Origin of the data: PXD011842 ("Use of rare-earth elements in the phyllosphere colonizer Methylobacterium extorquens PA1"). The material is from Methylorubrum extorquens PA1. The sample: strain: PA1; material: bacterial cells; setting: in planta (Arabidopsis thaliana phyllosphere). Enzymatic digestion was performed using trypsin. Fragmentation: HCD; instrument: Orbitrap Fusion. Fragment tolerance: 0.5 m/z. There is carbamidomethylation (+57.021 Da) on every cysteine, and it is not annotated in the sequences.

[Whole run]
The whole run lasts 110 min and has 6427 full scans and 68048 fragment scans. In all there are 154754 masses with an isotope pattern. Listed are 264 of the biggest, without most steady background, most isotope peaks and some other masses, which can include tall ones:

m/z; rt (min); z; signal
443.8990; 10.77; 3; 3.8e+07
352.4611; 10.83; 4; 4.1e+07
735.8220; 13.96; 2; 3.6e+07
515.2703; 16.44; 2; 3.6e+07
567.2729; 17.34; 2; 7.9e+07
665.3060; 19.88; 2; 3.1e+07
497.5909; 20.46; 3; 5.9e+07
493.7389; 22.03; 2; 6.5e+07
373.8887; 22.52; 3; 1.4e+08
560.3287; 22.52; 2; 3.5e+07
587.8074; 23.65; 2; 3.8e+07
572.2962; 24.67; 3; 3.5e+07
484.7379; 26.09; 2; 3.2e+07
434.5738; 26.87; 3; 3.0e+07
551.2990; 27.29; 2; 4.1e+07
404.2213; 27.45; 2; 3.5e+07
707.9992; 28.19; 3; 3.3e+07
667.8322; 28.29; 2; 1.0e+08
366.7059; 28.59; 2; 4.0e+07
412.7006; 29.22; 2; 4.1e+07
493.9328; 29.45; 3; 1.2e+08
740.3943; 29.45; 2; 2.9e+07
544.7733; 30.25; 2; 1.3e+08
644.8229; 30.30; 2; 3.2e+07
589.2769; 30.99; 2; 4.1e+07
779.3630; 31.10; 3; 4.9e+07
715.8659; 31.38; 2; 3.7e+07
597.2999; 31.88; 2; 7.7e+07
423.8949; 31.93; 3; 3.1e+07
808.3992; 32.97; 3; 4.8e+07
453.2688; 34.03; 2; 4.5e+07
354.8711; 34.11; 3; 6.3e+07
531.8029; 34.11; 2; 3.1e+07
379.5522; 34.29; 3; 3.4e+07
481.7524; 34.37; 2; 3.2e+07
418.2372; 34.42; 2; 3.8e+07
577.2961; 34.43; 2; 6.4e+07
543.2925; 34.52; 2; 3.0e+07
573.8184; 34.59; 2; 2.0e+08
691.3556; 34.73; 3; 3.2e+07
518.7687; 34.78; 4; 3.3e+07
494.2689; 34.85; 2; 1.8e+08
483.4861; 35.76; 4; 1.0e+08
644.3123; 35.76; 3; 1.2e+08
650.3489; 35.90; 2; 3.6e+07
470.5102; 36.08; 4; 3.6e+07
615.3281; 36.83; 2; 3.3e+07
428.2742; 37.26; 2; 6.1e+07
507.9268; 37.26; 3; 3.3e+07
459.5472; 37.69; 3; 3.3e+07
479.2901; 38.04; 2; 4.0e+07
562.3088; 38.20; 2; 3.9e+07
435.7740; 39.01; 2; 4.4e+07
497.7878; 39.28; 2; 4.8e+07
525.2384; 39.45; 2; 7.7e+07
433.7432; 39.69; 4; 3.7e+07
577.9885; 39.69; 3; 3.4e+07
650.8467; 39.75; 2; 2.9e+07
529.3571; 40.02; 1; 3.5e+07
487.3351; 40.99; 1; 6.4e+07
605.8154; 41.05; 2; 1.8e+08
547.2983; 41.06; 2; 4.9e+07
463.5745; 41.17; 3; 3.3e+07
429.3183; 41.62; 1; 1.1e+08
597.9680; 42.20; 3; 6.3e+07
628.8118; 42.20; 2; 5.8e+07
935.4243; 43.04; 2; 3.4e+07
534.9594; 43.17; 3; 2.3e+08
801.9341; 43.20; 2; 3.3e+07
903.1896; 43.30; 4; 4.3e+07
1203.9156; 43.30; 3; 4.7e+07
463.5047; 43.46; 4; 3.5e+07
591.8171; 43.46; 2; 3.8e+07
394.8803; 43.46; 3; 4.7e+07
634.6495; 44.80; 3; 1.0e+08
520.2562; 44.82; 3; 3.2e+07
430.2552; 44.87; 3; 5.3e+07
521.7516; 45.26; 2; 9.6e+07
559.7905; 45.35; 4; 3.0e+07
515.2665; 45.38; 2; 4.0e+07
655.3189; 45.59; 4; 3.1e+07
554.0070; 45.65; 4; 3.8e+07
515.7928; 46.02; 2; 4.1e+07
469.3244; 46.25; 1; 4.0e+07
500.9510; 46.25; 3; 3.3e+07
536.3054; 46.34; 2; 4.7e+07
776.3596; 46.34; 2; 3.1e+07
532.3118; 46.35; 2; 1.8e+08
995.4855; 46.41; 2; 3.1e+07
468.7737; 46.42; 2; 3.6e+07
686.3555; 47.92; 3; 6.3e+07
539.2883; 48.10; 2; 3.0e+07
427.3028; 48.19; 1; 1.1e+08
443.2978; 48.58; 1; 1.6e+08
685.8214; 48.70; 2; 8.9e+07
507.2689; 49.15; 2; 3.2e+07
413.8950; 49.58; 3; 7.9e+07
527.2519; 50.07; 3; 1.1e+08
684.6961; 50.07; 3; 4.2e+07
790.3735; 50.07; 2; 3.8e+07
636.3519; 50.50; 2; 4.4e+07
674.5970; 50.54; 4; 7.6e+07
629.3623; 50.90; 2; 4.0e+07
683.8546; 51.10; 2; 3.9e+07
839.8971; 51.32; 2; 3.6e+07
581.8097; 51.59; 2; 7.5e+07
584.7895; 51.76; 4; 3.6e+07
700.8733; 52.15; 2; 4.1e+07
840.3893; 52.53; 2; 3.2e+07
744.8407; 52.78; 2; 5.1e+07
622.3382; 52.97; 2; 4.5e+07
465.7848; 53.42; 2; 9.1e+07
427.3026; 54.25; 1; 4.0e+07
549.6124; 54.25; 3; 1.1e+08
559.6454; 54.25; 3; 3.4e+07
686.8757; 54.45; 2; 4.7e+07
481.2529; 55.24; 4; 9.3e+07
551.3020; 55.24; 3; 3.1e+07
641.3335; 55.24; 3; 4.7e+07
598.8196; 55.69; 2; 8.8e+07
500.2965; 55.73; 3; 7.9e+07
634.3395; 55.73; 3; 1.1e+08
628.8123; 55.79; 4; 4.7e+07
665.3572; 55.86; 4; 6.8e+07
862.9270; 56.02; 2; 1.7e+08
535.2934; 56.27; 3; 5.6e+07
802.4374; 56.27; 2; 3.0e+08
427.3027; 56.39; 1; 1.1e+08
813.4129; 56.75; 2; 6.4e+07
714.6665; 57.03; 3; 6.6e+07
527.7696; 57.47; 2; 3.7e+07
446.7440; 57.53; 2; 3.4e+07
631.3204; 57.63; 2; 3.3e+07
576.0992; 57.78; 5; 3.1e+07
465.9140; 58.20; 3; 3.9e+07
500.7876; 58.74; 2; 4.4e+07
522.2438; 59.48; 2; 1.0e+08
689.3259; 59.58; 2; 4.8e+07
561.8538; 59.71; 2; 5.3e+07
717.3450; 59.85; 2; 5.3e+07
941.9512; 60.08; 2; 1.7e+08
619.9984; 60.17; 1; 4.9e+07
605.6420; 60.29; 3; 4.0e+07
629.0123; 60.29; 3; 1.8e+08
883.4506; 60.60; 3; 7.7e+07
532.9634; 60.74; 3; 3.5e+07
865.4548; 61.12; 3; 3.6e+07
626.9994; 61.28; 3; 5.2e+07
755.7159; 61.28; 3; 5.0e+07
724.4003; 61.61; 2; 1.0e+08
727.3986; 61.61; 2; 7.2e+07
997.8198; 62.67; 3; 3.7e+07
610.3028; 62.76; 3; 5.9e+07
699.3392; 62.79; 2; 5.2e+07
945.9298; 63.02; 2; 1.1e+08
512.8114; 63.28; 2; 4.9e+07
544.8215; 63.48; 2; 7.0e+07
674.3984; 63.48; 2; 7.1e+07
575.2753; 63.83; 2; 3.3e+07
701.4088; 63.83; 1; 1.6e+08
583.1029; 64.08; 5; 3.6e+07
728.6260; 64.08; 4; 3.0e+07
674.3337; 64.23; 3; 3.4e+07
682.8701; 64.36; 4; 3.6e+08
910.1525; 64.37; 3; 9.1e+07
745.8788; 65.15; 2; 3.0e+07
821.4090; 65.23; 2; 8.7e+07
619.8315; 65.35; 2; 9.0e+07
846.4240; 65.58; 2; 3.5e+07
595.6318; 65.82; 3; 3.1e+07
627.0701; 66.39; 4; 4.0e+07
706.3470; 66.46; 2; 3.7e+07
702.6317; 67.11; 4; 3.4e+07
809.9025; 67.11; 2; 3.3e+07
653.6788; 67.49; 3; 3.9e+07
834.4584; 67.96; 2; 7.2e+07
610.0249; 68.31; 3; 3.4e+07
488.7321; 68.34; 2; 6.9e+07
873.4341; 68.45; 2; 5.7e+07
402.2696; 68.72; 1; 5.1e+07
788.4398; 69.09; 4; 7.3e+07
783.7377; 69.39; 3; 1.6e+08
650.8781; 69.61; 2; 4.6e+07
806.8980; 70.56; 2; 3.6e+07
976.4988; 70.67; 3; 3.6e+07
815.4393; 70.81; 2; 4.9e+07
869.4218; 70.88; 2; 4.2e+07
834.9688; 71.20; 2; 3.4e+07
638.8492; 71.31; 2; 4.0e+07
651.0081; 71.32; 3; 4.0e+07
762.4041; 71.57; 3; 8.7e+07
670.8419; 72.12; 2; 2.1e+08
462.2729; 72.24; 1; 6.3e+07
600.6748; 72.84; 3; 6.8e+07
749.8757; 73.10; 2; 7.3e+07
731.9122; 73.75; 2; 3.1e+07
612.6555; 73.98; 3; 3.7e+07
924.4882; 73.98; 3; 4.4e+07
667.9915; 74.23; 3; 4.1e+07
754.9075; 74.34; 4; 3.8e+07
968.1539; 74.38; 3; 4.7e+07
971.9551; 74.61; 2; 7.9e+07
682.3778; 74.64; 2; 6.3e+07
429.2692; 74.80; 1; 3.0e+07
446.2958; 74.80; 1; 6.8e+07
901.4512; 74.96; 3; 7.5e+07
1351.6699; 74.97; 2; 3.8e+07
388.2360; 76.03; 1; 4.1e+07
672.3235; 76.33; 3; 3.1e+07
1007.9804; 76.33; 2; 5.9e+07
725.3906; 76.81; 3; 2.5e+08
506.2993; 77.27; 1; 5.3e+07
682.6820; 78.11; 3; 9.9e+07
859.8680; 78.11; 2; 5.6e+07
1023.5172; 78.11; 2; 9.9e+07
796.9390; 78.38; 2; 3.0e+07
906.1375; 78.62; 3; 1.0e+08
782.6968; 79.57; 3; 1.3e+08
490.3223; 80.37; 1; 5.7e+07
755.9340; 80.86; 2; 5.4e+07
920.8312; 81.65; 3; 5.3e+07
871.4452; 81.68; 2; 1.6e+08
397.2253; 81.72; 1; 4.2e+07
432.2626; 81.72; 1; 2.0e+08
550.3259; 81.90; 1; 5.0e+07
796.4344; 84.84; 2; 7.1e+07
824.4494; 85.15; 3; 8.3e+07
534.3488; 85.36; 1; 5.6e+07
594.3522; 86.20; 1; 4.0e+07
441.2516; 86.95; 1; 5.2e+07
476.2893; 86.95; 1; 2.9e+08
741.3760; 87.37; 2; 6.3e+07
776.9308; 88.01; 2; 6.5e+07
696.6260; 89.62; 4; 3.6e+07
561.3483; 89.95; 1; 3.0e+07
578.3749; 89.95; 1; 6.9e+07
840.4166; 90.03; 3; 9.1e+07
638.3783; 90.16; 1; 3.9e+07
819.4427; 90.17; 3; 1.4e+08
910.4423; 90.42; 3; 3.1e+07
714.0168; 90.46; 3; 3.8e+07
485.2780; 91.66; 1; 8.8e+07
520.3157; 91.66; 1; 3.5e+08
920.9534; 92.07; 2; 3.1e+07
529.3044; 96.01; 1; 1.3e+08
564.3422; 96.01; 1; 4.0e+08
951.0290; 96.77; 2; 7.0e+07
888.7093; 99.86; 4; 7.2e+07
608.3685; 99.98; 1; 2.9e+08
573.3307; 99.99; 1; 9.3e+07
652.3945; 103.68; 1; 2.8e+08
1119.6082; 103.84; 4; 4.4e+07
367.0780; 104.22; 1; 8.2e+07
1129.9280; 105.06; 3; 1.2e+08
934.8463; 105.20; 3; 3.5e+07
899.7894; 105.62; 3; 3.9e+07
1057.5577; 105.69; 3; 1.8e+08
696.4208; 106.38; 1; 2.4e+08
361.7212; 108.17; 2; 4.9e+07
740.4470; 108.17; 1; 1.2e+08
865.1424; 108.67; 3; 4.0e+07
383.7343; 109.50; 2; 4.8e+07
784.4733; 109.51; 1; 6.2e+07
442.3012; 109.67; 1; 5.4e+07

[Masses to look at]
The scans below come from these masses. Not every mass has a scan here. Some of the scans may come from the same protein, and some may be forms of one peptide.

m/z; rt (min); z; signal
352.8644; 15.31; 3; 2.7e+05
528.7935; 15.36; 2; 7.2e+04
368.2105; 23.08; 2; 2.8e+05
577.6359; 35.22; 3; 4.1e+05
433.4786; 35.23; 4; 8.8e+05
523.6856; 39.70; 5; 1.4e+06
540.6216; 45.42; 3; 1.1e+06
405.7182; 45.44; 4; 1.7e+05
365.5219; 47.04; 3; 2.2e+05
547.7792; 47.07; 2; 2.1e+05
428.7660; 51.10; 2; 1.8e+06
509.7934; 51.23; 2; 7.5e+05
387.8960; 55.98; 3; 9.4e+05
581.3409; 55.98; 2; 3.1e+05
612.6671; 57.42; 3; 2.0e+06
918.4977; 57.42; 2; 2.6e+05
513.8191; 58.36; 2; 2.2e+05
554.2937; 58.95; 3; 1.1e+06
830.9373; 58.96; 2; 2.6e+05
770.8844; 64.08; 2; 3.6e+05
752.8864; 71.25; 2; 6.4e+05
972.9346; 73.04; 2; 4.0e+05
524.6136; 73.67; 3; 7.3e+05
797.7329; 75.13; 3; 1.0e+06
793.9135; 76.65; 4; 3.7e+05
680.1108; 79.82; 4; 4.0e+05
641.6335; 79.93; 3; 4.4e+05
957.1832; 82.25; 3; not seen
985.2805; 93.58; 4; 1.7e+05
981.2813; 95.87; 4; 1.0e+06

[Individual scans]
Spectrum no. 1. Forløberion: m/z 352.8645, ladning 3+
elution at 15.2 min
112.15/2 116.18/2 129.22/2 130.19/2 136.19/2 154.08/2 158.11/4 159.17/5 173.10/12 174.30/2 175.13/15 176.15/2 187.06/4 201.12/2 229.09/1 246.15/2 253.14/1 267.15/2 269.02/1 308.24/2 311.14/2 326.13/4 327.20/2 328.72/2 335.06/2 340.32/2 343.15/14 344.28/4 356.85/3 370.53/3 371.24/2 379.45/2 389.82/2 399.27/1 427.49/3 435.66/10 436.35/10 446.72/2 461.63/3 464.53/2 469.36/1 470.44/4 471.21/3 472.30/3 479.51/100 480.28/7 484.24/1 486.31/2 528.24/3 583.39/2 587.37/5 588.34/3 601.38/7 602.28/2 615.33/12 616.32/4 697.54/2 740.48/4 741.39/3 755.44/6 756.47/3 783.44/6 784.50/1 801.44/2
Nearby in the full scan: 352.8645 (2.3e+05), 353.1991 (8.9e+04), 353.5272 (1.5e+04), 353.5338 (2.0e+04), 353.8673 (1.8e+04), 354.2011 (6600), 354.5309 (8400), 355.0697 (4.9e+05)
Call: VSLREEPAR
Confidence in the match: 0.99
From: CYTH and CHAD domain-containing protein (KEC54_17085, A0AAX3WC75, Methylorubrum extorquens)
Marked peaks:
175.13 → y1
343.15 → y3
472.30 → y4
601.38 → y5
435.66 → y7^2
479.51 → y8^2
187.06 → b2
158.11 → y1-NH3
159.17 → a2
602.28 → y5 M+1

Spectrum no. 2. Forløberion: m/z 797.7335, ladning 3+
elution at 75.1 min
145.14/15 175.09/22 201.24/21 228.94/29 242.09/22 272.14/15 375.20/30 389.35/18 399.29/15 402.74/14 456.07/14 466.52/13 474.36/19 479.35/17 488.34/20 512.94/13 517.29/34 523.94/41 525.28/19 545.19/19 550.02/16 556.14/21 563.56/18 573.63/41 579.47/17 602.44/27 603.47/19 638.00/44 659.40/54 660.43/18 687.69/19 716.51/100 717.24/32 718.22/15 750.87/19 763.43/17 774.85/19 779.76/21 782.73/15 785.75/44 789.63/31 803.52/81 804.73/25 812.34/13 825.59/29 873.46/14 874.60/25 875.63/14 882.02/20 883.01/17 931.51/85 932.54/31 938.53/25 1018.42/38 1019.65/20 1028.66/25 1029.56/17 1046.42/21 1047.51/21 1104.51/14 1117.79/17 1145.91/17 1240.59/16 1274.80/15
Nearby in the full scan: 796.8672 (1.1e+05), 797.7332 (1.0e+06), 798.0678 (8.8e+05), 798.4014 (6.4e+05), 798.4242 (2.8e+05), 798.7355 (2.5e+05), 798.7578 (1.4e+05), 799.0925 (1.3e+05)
Call: MASVQSELEAVEVSGASGGGAVTVR
Confidence in the match: 0.99
From: Nucleoid-associated protein BK022_10135 (BK022_10135, A0A1S1P191, Methylorubrum extorquens)
Marked peaks:
375.20 → y3
474.36 → y4
545.19 → y5
602.44 → y6
659.40 → y7
716.51 → y8
803.52 → y9
874.60 → y10
931.51 → y11
466.52 → y11^2
1018.42 → y12
1117.79 → y13
389.35 → b4
517.29 → b5
1046.42 → b10
523.94 → b10^2
1274.80 → b12
638.00 → b12^2
687.69 → b13^2
272.14 → b3-H2O
175.09 → y1 or a2
660.43 → y7 M+1
875.63 → y10 M+1
932.54 → y11 M+1

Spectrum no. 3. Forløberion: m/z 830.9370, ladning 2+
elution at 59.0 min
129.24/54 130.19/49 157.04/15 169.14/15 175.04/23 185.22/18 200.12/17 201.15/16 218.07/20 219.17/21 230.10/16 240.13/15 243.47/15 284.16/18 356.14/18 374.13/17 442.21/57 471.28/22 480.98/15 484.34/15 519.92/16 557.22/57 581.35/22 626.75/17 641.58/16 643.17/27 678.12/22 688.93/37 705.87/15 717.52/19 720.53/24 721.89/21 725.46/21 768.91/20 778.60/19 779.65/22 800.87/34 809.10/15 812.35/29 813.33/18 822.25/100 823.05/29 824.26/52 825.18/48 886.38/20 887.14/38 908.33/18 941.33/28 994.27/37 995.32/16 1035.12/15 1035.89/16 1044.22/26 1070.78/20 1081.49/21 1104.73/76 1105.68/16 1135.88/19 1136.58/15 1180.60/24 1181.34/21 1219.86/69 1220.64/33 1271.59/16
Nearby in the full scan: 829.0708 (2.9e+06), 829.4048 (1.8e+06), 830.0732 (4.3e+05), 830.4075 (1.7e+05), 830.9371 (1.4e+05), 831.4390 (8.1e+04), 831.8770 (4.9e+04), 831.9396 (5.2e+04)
Call: RVADDAALEPLFTSR
Confidence in the match: 0.90
From: CYTH and CHAD domain-containing protein (KEC54_17085, A0AAX3WC75, Methylorubrum extorquens)
Marked peaks:
175.04 → y1
720.53 → y6
1104.73 → y10
1219.86 → y11
442.21 → b4
557.22 → b5
812.35 → b8
941.33 → b9
519.92 → b10^2
157.04 → y1-H2O
129.24 → a1
822.25 → precursor-H2O^2
813.33 → b8 M+1
1105.68 → y10 M+1

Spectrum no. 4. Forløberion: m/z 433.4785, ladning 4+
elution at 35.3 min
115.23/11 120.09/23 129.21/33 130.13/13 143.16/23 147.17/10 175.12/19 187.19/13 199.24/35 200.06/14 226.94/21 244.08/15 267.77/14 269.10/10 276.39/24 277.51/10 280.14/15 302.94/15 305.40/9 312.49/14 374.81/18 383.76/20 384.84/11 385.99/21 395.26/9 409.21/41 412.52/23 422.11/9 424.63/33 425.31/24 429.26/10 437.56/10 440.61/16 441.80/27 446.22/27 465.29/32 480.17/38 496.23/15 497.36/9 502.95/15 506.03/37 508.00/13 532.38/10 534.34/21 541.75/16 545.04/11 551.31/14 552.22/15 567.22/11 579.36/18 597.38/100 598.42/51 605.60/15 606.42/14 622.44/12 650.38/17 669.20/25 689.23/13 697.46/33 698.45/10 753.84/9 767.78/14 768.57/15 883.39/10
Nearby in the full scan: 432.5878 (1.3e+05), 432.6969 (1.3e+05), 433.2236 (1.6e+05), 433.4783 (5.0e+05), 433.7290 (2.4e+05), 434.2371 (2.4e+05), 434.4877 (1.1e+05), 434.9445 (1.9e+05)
Call: AAHEAVAAGADGITAHLR
Confidence in the match: 0.99
From: Pyridoxine 5'-phosphate synthase (pdxJ, A0A2N9AS72, Methylorubrum extorquens)
Marked peaks:
175.12 → y1
425.31 → y3
496.23 → y4
597.38 → y5
506.03 → y10^2
143.16 → b2
280.14 → b3
409.21 → b4
480.17 → b5
579.36 → b6
650.38 → b7
551.31 → a6
441.80 → y8^2 or y14^3
429.26 → precursor-H2O^4
598.42 → y5 M+1

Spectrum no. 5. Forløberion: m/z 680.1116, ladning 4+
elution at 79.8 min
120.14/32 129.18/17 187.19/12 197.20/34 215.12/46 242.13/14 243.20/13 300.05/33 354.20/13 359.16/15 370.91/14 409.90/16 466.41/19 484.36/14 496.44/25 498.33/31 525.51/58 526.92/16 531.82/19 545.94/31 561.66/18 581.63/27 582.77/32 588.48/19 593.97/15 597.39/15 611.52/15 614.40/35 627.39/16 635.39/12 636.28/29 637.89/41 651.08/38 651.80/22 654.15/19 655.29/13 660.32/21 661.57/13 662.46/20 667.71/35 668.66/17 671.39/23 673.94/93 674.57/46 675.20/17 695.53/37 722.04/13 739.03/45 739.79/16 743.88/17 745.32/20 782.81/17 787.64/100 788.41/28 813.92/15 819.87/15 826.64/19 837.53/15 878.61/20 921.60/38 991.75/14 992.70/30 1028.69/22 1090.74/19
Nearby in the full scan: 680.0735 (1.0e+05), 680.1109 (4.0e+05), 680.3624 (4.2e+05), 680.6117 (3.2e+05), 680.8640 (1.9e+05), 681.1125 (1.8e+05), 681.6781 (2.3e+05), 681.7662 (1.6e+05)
Call: EIELKLECEPSDLAVLQDHPLLR
Confidence in the match: 0.99
From: CYTH and CHAD domain-containing protein (KEC54_17085, A0AAX3WC75, Methylorubrum extorquens)
Marked peaks:
498.33 → y4
635.39 → y5
878.61 → y7
991.75 → y8
496.44 → y8^2
1090.74 → y9
545.94 → y9^2
581.63 → y10^2
637.89 → y11^2
695.53 → y12^2
739.03 → y13^2
787.64 → y14^2
525.51 → y14^3
745.32 → y19^3
354.20 → b3-H2O
837.53 → b7-H2O
215.12 → a2

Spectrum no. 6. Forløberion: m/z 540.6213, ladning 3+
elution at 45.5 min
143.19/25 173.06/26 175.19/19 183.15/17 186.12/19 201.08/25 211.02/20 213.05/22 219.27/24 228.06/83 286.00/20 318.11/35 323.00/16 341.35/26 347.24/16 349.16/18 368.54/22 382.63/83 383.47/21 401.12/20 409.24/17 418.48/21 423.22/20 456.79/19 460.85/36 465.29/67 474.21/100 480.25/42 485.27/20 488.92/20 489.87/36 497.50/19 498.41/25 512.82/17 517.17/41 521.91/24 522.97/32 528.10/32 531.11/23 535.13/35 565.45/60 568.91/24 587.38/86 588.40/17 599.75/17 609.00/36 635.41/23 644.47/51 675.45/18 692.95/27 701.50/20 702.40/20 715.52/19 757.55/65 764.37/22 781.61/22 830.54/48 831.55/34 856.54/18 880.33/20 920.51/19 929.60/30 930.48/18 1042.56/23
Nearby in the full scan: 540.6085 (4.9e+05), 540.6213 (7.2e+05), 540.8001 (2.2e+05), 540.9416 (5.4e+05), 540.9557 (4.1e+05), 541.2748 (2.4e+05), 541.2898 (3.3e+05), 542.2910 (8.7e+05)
Call: ERHPDEVGLLGLER
Confidence in the match: 0.99
From: CYTH and CHAD domain-containing protein (KEC54_17085, A0AAX3WC75, Methylorubrum extorquens)
Marked peaks:
175.19 → y1
474.21 → y4
587.38 → y5
757.55 → y7
856.54 → y8
599.75 → y11^2
423.22 → b3
635.41 → b5
318.11 → b5^2
764.37 → b6
382.63 → b6^2
920.51 → b8
460.85 → b8^2
517.17 → b9^2
588.40 → y5 M+1

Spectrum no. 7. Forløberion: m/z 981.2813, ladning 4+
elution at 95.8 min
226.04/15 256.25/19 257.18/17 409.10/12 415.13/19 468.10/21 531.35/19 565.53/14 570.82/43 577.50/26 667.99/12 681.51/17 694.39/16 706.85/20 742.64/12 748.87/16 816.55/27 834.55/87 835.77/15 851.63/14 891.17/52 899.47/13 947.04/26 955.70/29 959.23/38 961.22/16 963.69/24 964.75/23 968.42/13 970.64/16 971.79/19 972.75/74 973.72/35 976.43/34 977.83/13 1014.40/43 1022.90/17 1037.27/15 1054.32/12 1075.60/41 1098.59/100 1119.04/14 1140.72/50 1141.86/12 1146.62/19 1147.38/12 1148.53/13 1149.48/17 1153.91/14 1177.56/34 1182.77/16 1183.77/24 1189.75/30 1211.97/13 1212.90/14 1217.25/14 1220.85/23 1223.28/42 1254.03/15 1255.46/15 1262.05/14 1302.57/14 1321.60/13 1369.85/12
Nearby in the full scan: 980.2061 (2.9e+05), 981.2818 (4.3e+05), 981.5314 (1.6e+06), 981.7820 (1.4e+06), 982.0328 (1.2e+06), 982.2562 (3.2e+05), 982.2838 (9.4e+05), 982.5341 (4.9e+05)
Call: AALTENVGLGDKLSLSGTPAFVIGDEILPGAVGVEPMRK
Confidence in the match: 0.90
From: Putative periplasmic oxidoreductase thioredoxin domain (TK0001_1895, A0A2N9AMB3, Methylorubrum extorquens)
Marked peaks:
531.35 → y4
816.55 → y7
1140.72 → y11
570.82 → y11^2
834.55 → y16^2
891.17 → y17^2
1014.40 → y19^2
1098.59 → y21^2
1148.53 → y22^2
1177.56 → y23^2
1220.85 → y24^2
1075.60 → y32^3
1146.62 → y34^3
1223.28 → y36^3
256.25 → b3
1369.85 → b14
1141.86 → y11 M+1

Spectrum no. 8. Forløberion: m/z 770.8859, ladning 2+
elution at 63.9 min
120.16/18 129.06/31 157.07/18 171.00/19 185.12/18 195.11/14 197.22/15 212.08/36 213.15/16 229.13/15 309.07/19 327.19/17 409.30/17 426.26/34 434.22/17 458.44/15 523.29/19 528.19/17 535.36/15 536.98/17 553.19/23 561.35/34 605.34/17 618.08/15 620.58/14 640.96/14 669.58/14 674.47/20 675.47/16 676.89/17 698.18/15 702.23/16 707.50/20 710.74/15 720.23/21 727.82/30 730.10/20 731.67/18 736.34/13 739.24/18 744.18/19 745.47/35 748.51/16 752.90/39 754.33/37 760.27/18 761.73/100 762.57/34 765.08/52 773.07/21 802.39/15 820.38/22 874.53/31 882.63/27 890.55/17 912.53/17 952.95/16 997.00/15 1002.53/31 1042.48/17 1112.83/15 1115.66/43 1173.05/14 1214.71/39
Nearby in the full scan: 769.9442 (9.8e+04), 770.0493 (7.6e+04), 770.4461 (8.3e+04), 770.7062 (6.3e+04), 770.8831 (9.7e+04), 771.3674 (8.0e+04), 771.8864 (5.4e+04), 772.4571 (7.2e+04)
Call: NPDVLQEAIAEGER
Confidence in the match: 0.99
From: Putative periplasmic oxidoreductase thioredoxin domain (TK0001_1895, A0A2N9AMB3, Methylorubrum extorquens)
Marked peaks:
561.35 → y5
674.47 → y6
745.47 → y7
874.53 → y8
1002.53 → y9
1115.66 → y10
1214.71 → y11
212.08 → b2
327.19 → b3
426.26 → b4
195.11 → b2-NH3
409.30 → b4-NH3
761.73 → precursor-H2O^2

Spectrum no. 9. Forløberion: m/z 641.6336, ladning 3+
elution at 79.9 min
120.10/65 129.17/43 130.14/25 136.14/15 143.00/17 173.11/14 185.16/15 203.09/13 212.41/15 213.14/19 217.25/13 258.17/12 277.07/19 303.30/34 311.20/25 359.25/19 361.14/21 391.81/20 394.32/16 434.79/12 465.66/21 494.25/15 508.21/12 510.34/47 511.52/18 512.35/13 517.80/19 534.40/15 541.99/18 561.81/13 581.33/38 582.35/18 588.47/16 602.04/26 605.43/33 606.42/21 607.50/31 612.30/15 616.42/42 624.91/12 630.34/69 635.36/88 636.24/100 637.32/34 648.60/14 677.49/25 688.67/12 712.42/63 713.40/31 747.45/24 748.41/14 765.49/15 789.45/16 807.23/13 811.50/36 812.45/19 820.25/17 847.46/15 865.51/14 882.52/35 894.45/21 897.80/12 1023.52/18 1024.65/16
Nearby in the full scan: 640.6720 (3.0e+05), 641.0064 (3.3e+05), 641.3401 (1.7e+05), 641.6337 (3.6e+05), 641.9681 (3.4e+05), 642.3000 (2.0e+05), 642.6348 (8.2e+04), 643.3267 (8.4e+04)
Call: ETGGKEYFEAVMASFEK
Confidence in the match: 0.99
From: Glutamine synthetase (BK022_12005, A0A1S1P797, Methylorubrum extorquens)
Marked peaks:
212.41 → y3^2
510.34 → y4
581.33 → y5
712.42 → y6
811.50 → y7
882.52 → y8
897.80 → y16^2
765.49 → b7
129.17 → y1-H2O
258.17 → y2-H2O
865.51 → y8-NH3
213.14 → b2-H2O
747.45 → b7-H2O
894.45 → b8-H2O
1023.52 → b9-H2O
120.10 → immonium F
136.14 → immonium Y
511.52 → y4 M+1
582.35 → y5 M+1
713.40 → y6 M+1
812.45 → y7 M+1

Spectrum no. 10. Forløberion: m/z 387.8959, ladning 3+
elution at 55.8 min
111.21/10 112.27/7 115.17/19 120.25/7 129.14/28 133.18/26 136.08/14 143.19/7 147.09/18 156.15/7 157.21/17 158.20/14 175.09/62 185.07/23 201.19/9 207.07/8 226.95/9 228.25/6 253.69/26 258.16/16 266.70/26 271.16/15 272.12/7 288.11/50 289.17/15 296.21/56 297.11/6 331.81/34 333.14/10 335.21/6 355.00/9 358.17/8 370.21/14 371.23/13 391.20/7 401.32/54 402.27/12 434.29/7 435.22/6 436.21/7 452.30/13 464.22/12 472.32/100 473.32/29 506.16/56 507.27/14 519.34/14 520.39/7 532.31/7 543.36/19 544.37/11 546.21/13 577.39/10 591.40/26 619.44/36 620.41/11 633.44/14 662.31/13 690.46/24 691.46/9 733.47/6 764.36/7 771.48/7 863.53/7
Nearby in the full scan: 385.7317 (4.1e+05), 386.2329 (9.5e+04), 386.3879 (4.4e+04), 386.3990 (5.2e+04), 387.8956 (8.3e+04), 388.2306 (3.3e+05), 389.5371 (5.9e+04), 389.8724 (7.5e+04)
Call: AYRDLAALLR
Confidence in the match: 0.99
From: CYTH and CHAD domain-containing protein (KEC54_17085, A0AAX3WC75, Methylorubrum extorquens)
Marked peaks:
175.09 → y1
288.11 → y2
401.32 → y3
201.19 → y3^2
472.32 → y4
543.36 → y5
771.48 → y7
464.22 → y8^2
546.21 → y9^2
391.20 → b3
506.16 → b4
253.69 → b4^2
619.44 → b5
690.46 → b6
271.16 → y2-NH3
207.07 → a2
136.08 → immonium Y
402.27 → y3 M+1
473.32 → y4 M+1
507.27 → b4 M+1
620.41 → b5 M+1
691.46 → b6 M+1

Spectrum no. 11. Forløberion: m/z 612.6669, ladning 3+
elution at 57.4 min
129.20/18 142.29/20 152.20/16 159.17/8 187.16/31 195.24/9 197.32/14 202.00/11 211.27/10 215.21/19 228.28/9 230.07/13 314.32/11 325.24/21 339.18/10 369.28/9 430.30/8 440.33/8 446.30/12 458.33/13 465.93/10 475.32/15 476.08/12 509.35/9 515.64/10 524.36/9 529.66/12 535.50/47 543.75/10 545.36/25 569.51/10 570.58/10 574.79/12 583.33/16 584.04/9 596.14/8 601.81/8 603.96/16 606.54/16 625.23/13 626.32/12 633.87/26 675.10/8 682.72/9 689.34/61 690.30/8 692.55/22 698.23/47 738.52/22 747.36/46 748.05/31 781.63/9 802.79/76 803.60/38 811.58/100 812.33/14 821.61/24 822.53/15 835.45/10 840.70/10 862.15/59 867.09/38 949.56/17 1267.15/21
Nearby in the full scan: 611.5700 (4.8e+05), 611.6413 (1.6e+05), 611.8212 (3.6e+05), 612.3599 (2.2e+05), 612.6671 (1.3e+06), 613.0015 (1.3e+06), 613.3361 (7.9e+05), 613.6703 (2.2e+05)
Call: LTQVQTSEKEFSGLLR
Confidence in the match: 0.99
From: Uncharacterized protein (BK022_12800, A0A1S1P4Z4, Methylorubrum extorquens)
Marked peaks:
458.33 → y4
545.36 → y5
692.55 → y6
821.61 → y7
949.56 → y8
475.32 → y8^2
583.33 → y10^2
633.87 → y11^2
698.23 → y12^2
465.93 → y12^3
747.36 → y13^2
811.58 → y14^2
862.15 → y15^2
215.21 → b2
570.58 → b5
440.33 → y4-H2O
197.32 → b2-H2O
325.24 → b3-H2O
187.16 → a2
822.53 → y7 M+1

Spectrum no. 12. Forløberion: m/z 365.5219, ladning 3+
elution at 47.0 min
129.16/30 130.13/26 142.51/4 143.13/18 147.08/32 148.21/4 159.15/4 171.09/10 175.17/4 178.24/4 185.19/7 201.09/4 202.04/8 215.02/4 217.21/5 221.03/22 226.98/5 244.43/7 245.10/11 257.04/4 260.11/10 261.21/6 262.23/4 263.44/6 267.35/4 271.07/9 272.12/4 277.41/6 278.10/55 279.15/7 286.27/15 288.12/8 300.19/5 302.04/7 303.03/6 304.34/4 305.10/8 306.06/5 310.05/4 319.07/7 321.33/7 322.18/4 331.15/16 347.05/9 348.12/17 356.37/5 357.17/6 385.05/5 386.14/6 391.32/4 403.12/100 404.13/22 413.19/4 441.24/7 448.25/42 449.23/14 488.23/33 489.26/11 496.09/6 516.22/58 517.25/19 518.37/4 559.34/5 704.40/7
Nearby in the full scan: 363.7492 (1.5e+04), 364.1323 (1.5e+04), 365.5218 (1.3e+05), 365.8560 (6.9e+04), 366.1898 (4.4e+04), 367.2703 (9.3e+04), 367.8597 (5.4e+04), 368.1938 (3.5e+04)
Call: MRDLMGIMK
Confidence in the match: 0.99
From: Nucleoid-associated protein BK022_10135 (BK022_10135, A0A1S1P191, Methylorubrum extorquens)
Marked peaks:
147.08 → y1
278.10 → y2
448.25 → y4
347.05 → y6^2
288.12 → b2
403.12 → b3
516.22 → b4
704.40 → b6
129.16 → y1-H2O
271.07 → b2-NH3
386.14 → b3-NH3
260.11 → a2 or y2-H2O
449.23 → y4 M+1
517.25 → b4 M+1

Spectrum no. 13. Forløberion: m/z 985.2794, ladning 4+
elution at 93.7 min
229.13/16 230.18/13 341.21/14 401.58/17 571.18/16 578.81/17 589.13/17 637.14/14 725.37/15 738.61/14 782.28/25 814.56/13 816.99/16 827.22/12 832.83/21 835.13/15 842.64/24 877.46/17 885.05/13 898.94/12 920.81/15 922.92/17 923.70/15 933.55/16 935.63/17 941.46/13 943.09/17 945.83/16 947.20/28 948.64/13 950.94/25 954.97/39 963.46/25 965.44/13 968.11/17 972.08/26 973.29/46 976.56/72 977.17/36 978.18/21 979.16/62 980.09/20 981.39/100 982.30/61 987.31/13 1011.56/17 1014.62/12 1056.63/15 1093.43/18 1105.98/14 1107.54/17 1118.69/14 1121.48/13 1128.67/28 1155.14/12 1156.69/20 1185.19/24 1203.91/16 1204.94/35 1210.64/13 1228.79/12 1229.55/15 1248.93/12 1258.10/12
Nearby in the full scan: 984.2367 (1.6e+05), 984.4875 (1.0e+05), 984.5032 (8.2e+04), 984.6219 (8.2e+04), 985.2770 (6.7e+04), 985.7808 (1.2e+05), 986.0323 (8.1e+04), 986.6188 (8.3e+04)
Compared with scan 7, the neutral mass is about 15.99 Da heavier. Shifted by that mass, divided by the ion's charge: that scan's y11^2 to 578.81, y16^2 to 842.64, y23^2 to 1185.19, y24^2 to 1228.79.
Call: AALTENVGLGDKLSLSGTPAFVIGDEILPGAVGVEPM(+15.99)RK
Confidence in the match: 0.60
Next best: none of these, 0.40
From: Putative periplasmic oxidoreductase thioredoxin domain (TK0001_1895, A0A2N9AMB3, Methylorubrum extorquens), if the peptide is right
Marked peaks:
578.81 → y11^2
842.64 → y16^2
1105.98 → y21^2
1185.19 → y23^2
1228.79 → y24^2
948.64 → b20^2 or y18^2

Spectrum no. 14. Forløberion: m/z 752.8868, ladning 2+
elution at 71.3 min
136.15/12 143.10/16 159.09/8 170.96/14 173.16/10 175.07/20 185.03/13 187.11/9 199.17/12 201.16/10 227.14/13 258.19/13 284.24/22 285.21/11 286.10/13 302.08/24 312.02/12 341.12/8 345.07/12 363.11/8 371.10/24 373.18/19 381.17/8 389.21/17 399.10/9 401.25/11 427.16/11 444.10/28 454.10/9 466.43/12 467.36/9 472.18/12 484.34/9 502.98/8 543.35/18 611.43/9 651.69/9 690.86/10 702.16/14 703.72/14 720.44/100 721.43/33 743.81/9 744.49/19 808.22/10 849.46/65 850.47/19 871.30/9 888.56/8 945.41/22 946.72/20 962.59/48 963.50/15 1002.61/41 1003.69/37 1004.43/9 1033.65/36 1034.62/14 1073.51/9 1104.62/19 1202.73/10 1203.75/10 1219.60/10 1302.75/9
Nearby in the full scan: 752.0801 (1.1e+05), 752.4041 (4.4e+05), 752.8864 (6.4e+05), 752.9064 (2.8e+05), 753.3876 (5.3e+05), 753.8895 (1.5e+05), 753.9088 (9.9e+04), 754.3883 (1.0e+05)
Relative to scan 3, this peptide measures about 156.10 Da lighter. Recurring here: scan 3's y1, y6, y10 and y11. Moved by the same mass: that scan's b4 to 286.10 (b3 here), b5 to 401.25 (b4 here).
Call: VADDAALEPLFTSR
Confidence in the match: 0.99
From: CYTH and CHAD domain-containing protein (KEC54_17085, A0AAX3WC75, Methylorubrum extorquens)
Marked peaks:
175.07 → y1
363.11 → y3
720.44 → y6
849.46 → y7
962.59 → y8
1033.65 → y9
1104.62 → y10
1219.60 → y11
286.10 → b3
401.25 → b4
472.18 → b5
543.35 → b6
143.10 → a2
258.19 → a3
373.18 → a4
743.81 → precursor-H2O^2
721.43 → y6 M+1
850.47 → y7 M+1
963.50 → y8 M+1
1034.62 → y9 M+1

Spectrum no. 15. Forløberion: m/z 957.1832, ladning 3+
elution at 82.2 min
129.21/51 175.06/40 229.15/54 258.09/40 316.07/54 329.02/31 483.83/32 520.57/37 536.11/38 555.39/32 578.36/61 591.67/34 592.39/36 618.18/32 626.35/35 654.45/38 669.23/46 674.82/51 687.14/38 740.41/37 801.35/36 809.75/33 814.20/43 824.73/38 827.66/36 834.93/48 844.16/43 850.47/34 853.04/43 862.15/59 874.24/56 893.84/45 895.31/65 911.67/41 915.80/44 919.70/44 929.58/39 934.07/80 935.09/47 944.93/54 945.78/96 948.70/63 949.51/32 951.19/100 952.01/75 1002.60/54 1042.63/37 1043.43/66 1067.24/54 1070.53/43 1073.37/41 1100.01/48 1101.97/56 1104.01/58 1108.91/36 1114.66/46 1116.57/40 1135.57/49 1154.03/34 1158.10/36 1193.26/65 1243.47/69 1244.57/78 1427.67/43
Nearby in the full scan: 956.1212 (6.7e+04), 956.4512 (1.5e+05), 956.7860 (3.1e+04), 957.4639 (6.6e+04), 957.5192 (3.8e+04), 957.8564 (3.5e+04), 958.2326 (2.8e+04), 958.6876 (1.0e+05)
Call: AIEGIVKDYLVKNPDVLQEAIAEGER
Confidence in the match: 0.60
Next best: none of these, 0.40
From: Putative periplasmic oxidoreductase thioredoxin domain (TK0001_1895, A0A2N9AMB3, Methylorubrum extorquens), if the peptide is right
Marked peaks:
175.06 → y1
1002.60 → y9
834.93 → y15^2
853.04 → y23^3

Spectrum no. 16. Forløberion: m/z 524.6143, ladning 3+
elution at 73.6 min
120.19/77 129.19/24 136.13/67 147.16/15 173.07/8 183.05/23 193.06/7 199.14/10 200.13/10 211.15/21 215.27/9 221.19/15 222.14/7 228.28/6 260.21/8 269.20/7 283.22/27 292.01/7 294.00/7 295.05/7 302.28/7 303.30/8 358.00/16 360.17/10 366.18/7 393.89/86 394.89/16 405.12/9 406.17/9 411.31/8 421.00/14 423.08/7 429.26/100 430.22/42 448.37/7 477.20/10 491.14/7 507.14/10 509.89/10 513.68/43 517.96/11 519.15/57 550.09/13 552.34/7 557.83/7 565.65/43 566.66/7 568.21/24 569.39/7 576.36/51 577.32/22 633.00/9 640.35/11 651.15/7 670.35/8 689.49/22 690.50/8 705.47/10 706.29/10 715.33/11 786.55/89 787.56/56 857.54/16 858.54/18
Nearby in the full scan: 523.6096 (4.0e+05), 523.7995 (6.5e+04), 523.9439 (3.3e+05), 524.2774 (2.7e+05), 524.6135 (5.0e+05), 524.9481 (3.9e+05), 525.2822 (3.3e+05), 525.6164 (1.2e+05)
Call: YGAEFFAPLFPGKK
Confidence in the match: 0.99
From: CYTH and CHAD domain-containing protein (KEC54_17085, A0AAX3WC75, Methylorubrum extorquens)
Marked peaks:
147.16 → y1
215.27 → y4^2
576.36 → y5
689.49 → y6
786.55 → y7
857.54 → y8
221.19 → b2
292.01 → b3
568.21 → b5
715.33 → b6
411.31 → y4-H2O
193.06 → a2
393.89 → y7^2 or b7^2
429.26 → y4 or y8^2
120.19 → immonium F
136.13 → immonium Y
569.39 → b5 M+1
577.32 → y5 M+1
690.50 → y6 M+1
787.56 → y7 M+1

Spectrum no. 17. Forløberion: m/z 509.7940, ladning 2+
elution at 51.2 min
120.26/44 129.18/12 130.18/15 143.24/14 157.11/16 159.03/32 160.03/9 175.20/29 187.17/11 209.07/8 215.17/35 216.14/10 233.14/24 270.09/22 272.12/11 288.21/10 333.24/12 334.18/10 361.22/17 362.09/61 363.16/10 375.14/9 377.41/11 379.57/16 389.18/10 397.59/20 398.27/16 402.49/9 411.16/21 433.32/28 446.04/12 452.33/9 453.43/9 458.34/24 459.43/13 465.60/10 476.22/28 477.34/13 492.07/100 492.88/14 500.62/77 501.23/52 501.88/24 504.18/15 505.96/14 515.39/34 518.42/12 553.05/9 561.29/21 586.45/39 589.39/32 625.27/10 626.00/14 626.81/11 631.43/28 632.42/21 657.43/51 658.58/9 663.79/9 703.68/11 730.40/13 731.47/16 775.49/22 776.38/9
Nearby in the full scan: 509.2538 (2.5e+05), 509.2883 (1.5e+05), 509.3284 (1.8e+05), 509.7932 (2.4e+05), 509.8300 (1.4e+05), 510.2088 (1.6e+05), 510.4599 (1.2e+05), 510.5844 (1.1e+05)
Call: (-17.03)-QLHAAGLGLR
Confidence in the match: 0.99
From: CYTH and CHAD domain-containing protein (KEC54_17085, A0AAX3WC75, Methylorubrum extorquens)
Marked peaks:
175.20 → y1
288.21 → y2
458.34 → y4
515.39 → y5
586.45 → y6
657.43 → y7
362.09 → b3
433.32 → b4
561.29 → b6
731.47 → b8
157.11 → y1-H2O
500.62 → precursor-H2O^2
363.16 → b3 M+1
658.58 → y7 M+1

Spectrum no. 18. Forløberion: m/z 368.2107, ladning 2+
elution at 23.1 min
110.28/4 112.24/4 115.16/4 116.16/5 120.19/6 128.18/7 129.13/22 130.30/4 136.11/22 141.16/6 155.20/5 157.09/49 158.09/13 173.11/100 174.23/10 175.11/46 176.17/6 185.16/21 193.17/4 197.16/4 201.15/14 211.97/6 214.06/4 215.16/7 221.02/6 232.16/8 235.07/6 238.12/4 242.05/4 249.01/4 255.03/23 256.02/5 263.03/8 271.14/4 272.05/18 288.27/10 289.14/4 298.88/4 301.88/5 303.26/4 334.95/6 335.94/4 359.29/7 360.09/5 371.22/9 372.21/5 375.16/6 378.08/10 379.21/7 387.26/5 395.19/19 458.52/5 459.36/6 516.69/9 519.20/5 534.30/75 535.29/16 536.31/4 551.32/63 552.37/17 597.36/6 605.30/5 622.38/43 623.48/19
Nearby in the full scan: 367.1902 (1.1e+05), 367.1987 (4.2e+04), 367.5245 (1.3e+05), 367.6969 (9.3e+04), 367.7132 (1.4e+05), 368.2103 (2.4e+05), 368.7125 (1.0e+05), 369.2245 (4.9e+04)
Call: IAGVYGR
Confidence in the match: 0.99
From: Uncharacterized protein (BK022_12800, A0A1S1P4Z4, Methylorubrum extorquens)
Marked peaks:
175.11 → y1
232.16 → y2
395.19 → y3
551.32 → y5
622.38 → y6
185.16 → b2
215.16 → y2-NH3
534.30 → y5-NH3
605.30 → y6-NH3
157.09 → a2 or y1-H2O
136.11 → immonium Y
535.29 → y5-NH3 M+1
552.37 → y5 M+1
623.48 → y6 M+1

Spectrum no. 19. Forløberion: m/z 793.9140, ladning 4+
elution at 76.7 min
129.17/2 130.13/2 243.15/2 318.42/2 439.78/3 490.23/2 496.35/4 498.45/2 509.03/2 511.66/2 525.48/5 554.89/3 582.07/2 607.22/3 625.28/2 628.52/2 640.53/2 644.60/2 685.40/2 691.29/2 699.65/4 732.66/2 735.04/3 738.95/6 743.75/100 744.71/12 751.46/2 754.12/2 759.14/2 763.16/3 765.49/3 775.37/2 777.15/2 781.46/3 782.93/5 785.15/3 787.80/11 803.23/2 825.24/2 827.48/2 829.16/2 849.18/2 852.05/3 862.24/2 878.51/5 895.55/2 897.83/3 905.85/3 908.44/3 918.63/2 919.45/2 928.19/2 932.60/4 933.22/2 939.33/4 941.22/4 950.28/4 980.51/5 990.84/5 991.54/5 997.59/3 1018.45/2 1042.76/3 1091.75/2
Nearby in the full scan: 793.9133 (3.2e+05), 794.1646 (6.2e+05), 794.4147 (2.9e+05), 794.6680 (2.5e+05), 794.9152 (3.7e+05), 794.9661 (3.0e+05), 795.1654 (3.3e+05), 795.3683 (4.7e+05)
Relative to scan 5, this peptide measures about 455.21 Da heavier. The peaks in common include scan 5's y4, y7, y8, y8^2, y13^2 and y14^2.
Call: SDPREIELKLECEPSDLAVLQDHPLLR
Confidence in the match: 0.90
From: CYTH and CHAD domain-containing protein (KEC54_17085, A0AAX3WC75, Methylorubrum extorquens)
Marked peaks:
498.45 → y4
878.51 → y7
439.78 → y7^2
991.54 → y8
496.35 → y8^2
738.95 → y13^2
787.80 → y14^2
852.05 → y15^2

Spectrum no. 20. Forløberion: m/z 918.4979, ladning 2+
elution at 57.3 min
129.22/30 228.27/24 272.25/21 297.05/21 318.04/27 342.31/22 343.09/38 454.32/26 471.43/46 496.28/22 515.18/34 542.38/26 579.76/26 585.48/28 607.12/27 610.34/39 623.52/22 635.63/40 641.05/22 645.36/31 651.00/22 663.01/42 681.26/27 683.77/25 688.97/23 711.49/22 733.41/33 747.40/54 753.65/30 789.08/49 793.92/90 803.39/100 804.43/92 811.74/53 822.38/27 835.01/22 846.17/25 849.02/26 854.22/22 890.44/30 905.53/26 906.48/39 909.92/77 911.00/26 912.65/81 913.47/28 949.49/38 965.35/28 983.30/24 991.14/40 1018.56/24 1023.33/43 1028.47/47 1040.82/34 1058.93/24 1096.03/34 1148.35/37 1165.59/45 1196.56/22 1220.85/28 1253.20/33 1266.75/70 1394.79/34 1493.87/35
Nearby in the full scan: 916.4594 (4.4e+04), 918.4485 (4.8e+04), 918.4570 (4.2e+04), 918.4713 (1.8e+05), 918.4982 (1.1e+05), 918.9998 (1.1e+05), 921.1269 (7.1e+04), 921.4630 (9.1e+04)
Same neutral mass as scan 11, at another charge and at about the same time. Recurring here: that scan's y8, y13^2 and y14^2.
Call: LTQVQTSEKEFSGLLR
Confidence in the match: 0.90
From: Uncharacterized protein (BK022_12800, A0A1S1P4Z4, Methylorubrum extorquens)
Marked peaks:
949.49 → y8
1165.59 → y10
1266.75 → y11
1394.79 → y12
1493.87 → y13
747.40 → y13^2
811.74 → y14^2
343.09 → b3
688.97 → y12-H2O^2
542.38 → a5
909.92 → precursor-H2O^2

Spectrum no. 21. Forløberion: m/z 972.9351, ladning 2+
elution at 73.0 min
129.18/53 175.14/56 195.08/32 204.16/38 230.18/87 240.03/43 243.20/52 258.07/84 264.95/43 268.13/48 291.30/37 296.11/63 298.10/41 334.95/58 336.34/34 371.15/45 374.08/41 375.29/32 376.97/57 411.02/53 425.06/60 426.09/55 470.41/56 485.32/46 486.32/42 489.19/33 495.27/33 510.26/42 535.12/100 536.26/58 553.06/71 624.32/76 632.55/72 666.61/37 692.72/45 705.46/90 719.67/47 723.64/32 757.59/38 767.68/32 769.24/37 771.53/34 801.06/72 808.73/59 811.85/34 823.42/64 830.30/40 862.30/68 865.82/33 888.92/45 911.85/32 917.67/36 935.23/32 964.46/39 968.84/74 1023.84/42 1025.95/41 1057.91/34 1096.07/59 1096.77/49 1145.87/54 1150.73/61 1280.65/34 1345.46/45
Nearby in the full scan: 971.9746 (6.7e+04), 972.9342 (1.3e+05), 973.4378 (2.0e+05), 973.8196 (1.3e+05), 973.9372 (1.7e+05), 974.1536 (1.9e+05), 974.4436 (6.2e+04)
Call: (-17.03)-QAIEQLEGGGEDEASLCR
Confidence in the match: 0.99
From: Uncharacterized protein (BK022_12800, A0A1S1P4Z4, Methylorubrum extorquens)
Marked peaks:
175.14 → y1
334.95 → y2
535.12 → y4
296.11 → b3
425.06 → b4
553.06 → b5
268.13 → a3

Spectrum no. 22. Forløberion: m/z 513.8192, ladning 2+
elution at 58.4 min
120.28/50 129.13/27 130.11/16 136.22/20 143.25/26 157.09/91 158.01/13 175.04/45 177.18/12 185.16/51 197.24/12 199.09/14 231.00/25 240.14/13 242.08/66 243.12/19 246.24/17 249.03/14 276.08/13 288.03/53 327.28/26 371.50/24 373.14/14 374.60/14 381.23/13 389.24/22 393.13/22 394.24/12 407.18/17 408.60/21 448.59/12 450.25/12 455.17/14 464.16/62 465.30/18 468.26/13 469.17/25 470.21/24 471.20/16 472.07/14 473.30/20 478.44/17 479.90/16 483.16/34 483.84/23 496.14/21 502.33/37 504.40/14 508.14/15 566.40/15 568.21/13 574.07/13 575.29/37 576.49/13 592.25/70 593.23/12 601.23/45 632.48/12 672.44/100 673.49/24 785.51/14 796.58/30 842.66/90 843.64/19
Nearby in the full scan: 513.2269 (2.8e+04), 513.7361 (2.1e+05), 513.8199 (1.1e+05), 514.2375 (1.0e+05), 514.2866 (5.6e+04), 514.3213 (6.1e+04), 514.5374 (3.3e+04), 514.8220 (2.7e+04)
Call: ALGIAVEVVR
Confidence in the match: 0.99
From: histidine kinase (Mchl_0606, B7L1Y4, Methylorubrum extorquens)
Marked peaks:
175.04 → y1
373.14 → y3
502.33 → y4
601.23 → y5
672.44 → y6
785.51 → y7
842.66 → y8
478.44 → y9^2
185.16 → b2
242.08 → b3
157.09 → a2
327.28 → a4
673.49 → y6 M+1
843.64 → y8 M+1

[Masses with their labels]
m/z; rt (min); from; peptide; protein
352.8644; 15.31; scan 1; VSLREEPAR; CYTH and CHAD domain-containing protein (A0AAX3WC75)
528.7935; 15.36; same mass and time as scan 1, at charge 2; VSLREEPAR; CYTH and CHAD domain-containing protein (A0AAX3WC75)
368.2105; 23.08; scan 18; IAGVYGR; Uncharacterized protein (A0A1S1P4Z4)
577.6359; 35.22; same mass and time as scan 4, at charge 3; AAHEAVAAGADGITAHLR; pdxJ
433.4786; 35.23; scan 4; AAHEAVAAGADGITAHLR; pdxJ
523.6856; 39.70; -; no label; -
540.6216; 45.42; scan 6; ERHPDEVGLLGLER; CYTH and CHAD domain-containing protein (A0AAX3WC75)
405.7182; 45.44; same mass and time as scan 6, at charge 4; ERHPDEVGLLGLER; CYTH and CHAD domain-containing protein (A0AAX3WC75)
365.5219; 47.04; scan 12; MRDLMGIMK; Nucleoid-associated protein BK022_10135 (A0A1S1P191)
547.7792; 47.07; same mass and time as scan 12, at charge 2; MRDLMGIMK; Nucleoid-associated protein BK022_10135 (A0A1S1P191)
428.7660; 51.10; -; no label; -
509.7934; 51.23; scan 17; (-17.03)-QLHAAGLGLR; CYTH and CHAD domain-containing protein (A0AAX3WC75)
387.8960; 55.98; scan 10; AYRDLAALLR; CYTH and CHAD domain-containing protein (A0AAX3WC75)
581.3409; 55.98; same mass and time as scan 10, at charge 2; AYRDLAALLR; CYTH and CHAD domain-containing protein (A0AAX3WC75)
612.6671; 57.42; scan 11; LTQVQTSEKEFSGLLR; Uncharacterized protein (A0A1S1P4Z4)
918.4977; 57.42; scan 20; LTQVQTSEKEFSGLLR; Uncharacterized protein (A0A1S1P4Z4)
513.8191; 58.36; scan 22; ALGIAVEVVR; histidine kinase (B7L1Y4)
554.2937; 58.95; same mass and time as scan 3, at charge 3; RVADDAALEPLFTSR; CYTH and CHAD domain-containing protein (A0AAX3WC75)
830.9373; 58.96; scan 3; RVADDAALEPLFTSR; CYTH and CHAD domain-containing protein (A0AAX3WC75)
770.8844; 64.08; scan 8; NPDVLQEAIAEGER; Putative periplasmic oxidoreductase thioredoxin domain (A0A2N9AMB3)
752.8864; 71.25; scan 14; VADDAALEPLFTSR; CYTH and CHAD domain-containing protein (A0AAX3WC75)
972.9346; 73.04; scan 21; (-17.03)-QAIEQLEGGGEDEASLCR; Uncharacterized protein (A0A1S1P4Z4)
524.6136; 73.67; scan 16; YGAEFFAPLFPGKK; CYTH and CHAD domain-containing protein (A0AAX3WC75)
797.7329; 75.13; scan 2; MASVQSELEAVEVSGASGGGAVTVR; Nucleoid-associated protein BK022_10135 (A0A1S1P191)
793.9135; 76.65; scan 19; SDPREIELKLECEPSDLAVLQDHPLLR; CYTH and CHAD domain-containing protein (A0AAX3WC75)
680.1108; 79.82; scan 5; EIELKLECEPSDLAVLQDHPLLR; CYTH and CHAD domain-containing protein (A0AAX3WC75)
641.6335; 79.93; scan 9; ETGGKEYFEAVMASFEK; Glutamine synthetase (A0A1S1P797)
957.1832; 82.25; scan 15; AIEGIVKDYLVKNPDVLQEAIAEGER (uncertain); Putative periplasmic oxidoreductase thioredoxin domain (A0A2N9AMB3), if the peptide is right
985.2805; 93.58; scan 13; AALTENVGLGDKLSLSGTPAFVIGDEILPGAVGVEPM(+15.99)RK (uncertain); Putative periplasmic oxidoreductase thioredoxin domain (A0A2N9AMB3), if the peptide is right
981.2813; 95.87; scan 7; AALTENVGLGDKLSLSGTPAFVIGDEILPGAVGVEPMRK; Putative periplasmic oxidoreductase thioredoxin domain (A0A2N9AMB3)

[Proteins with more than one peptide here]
- Scans 1, 3, 5, 6, 10, 14, 16, 17 and 19: 9 peptides of CYTH and CHAD domain-containing protein (KEC54_17085, A0AAX3WC75, Methylorubrum extorquens). These scans cover residues 2-28, 49-58, 105-119, 309-322, 331-340, 369-377 and 418-431 of its 512 residues.
- Scans 2 and 12: 2 peptides of Nucleoid-associated protein BK022_10135 (BK022_10135, A0A1S1P191, Methylorubrum extorquens). These scans cover residues 1-9 and 18-42 of its 107 residues.
- Scans 7 and 8: 2 peptides of Putative periplasmic oxidoreductase thioredoxin domain (TK0001_1895, A0A2N9AMB3, Methylorubrum extorquens). These scans cover residues 57-70 and 214-252 of its 265 residues. Scans 13 and 15 may belong here too.
- Scans 11, 18, 20 and 21: 3 peptides of Uncharacterized protein (BK022_12800, A0A1S1P4Z4, Methylorubrum extorquens). These scans cover residues 42-59, 71-77 and 88-103 of its 109 residues.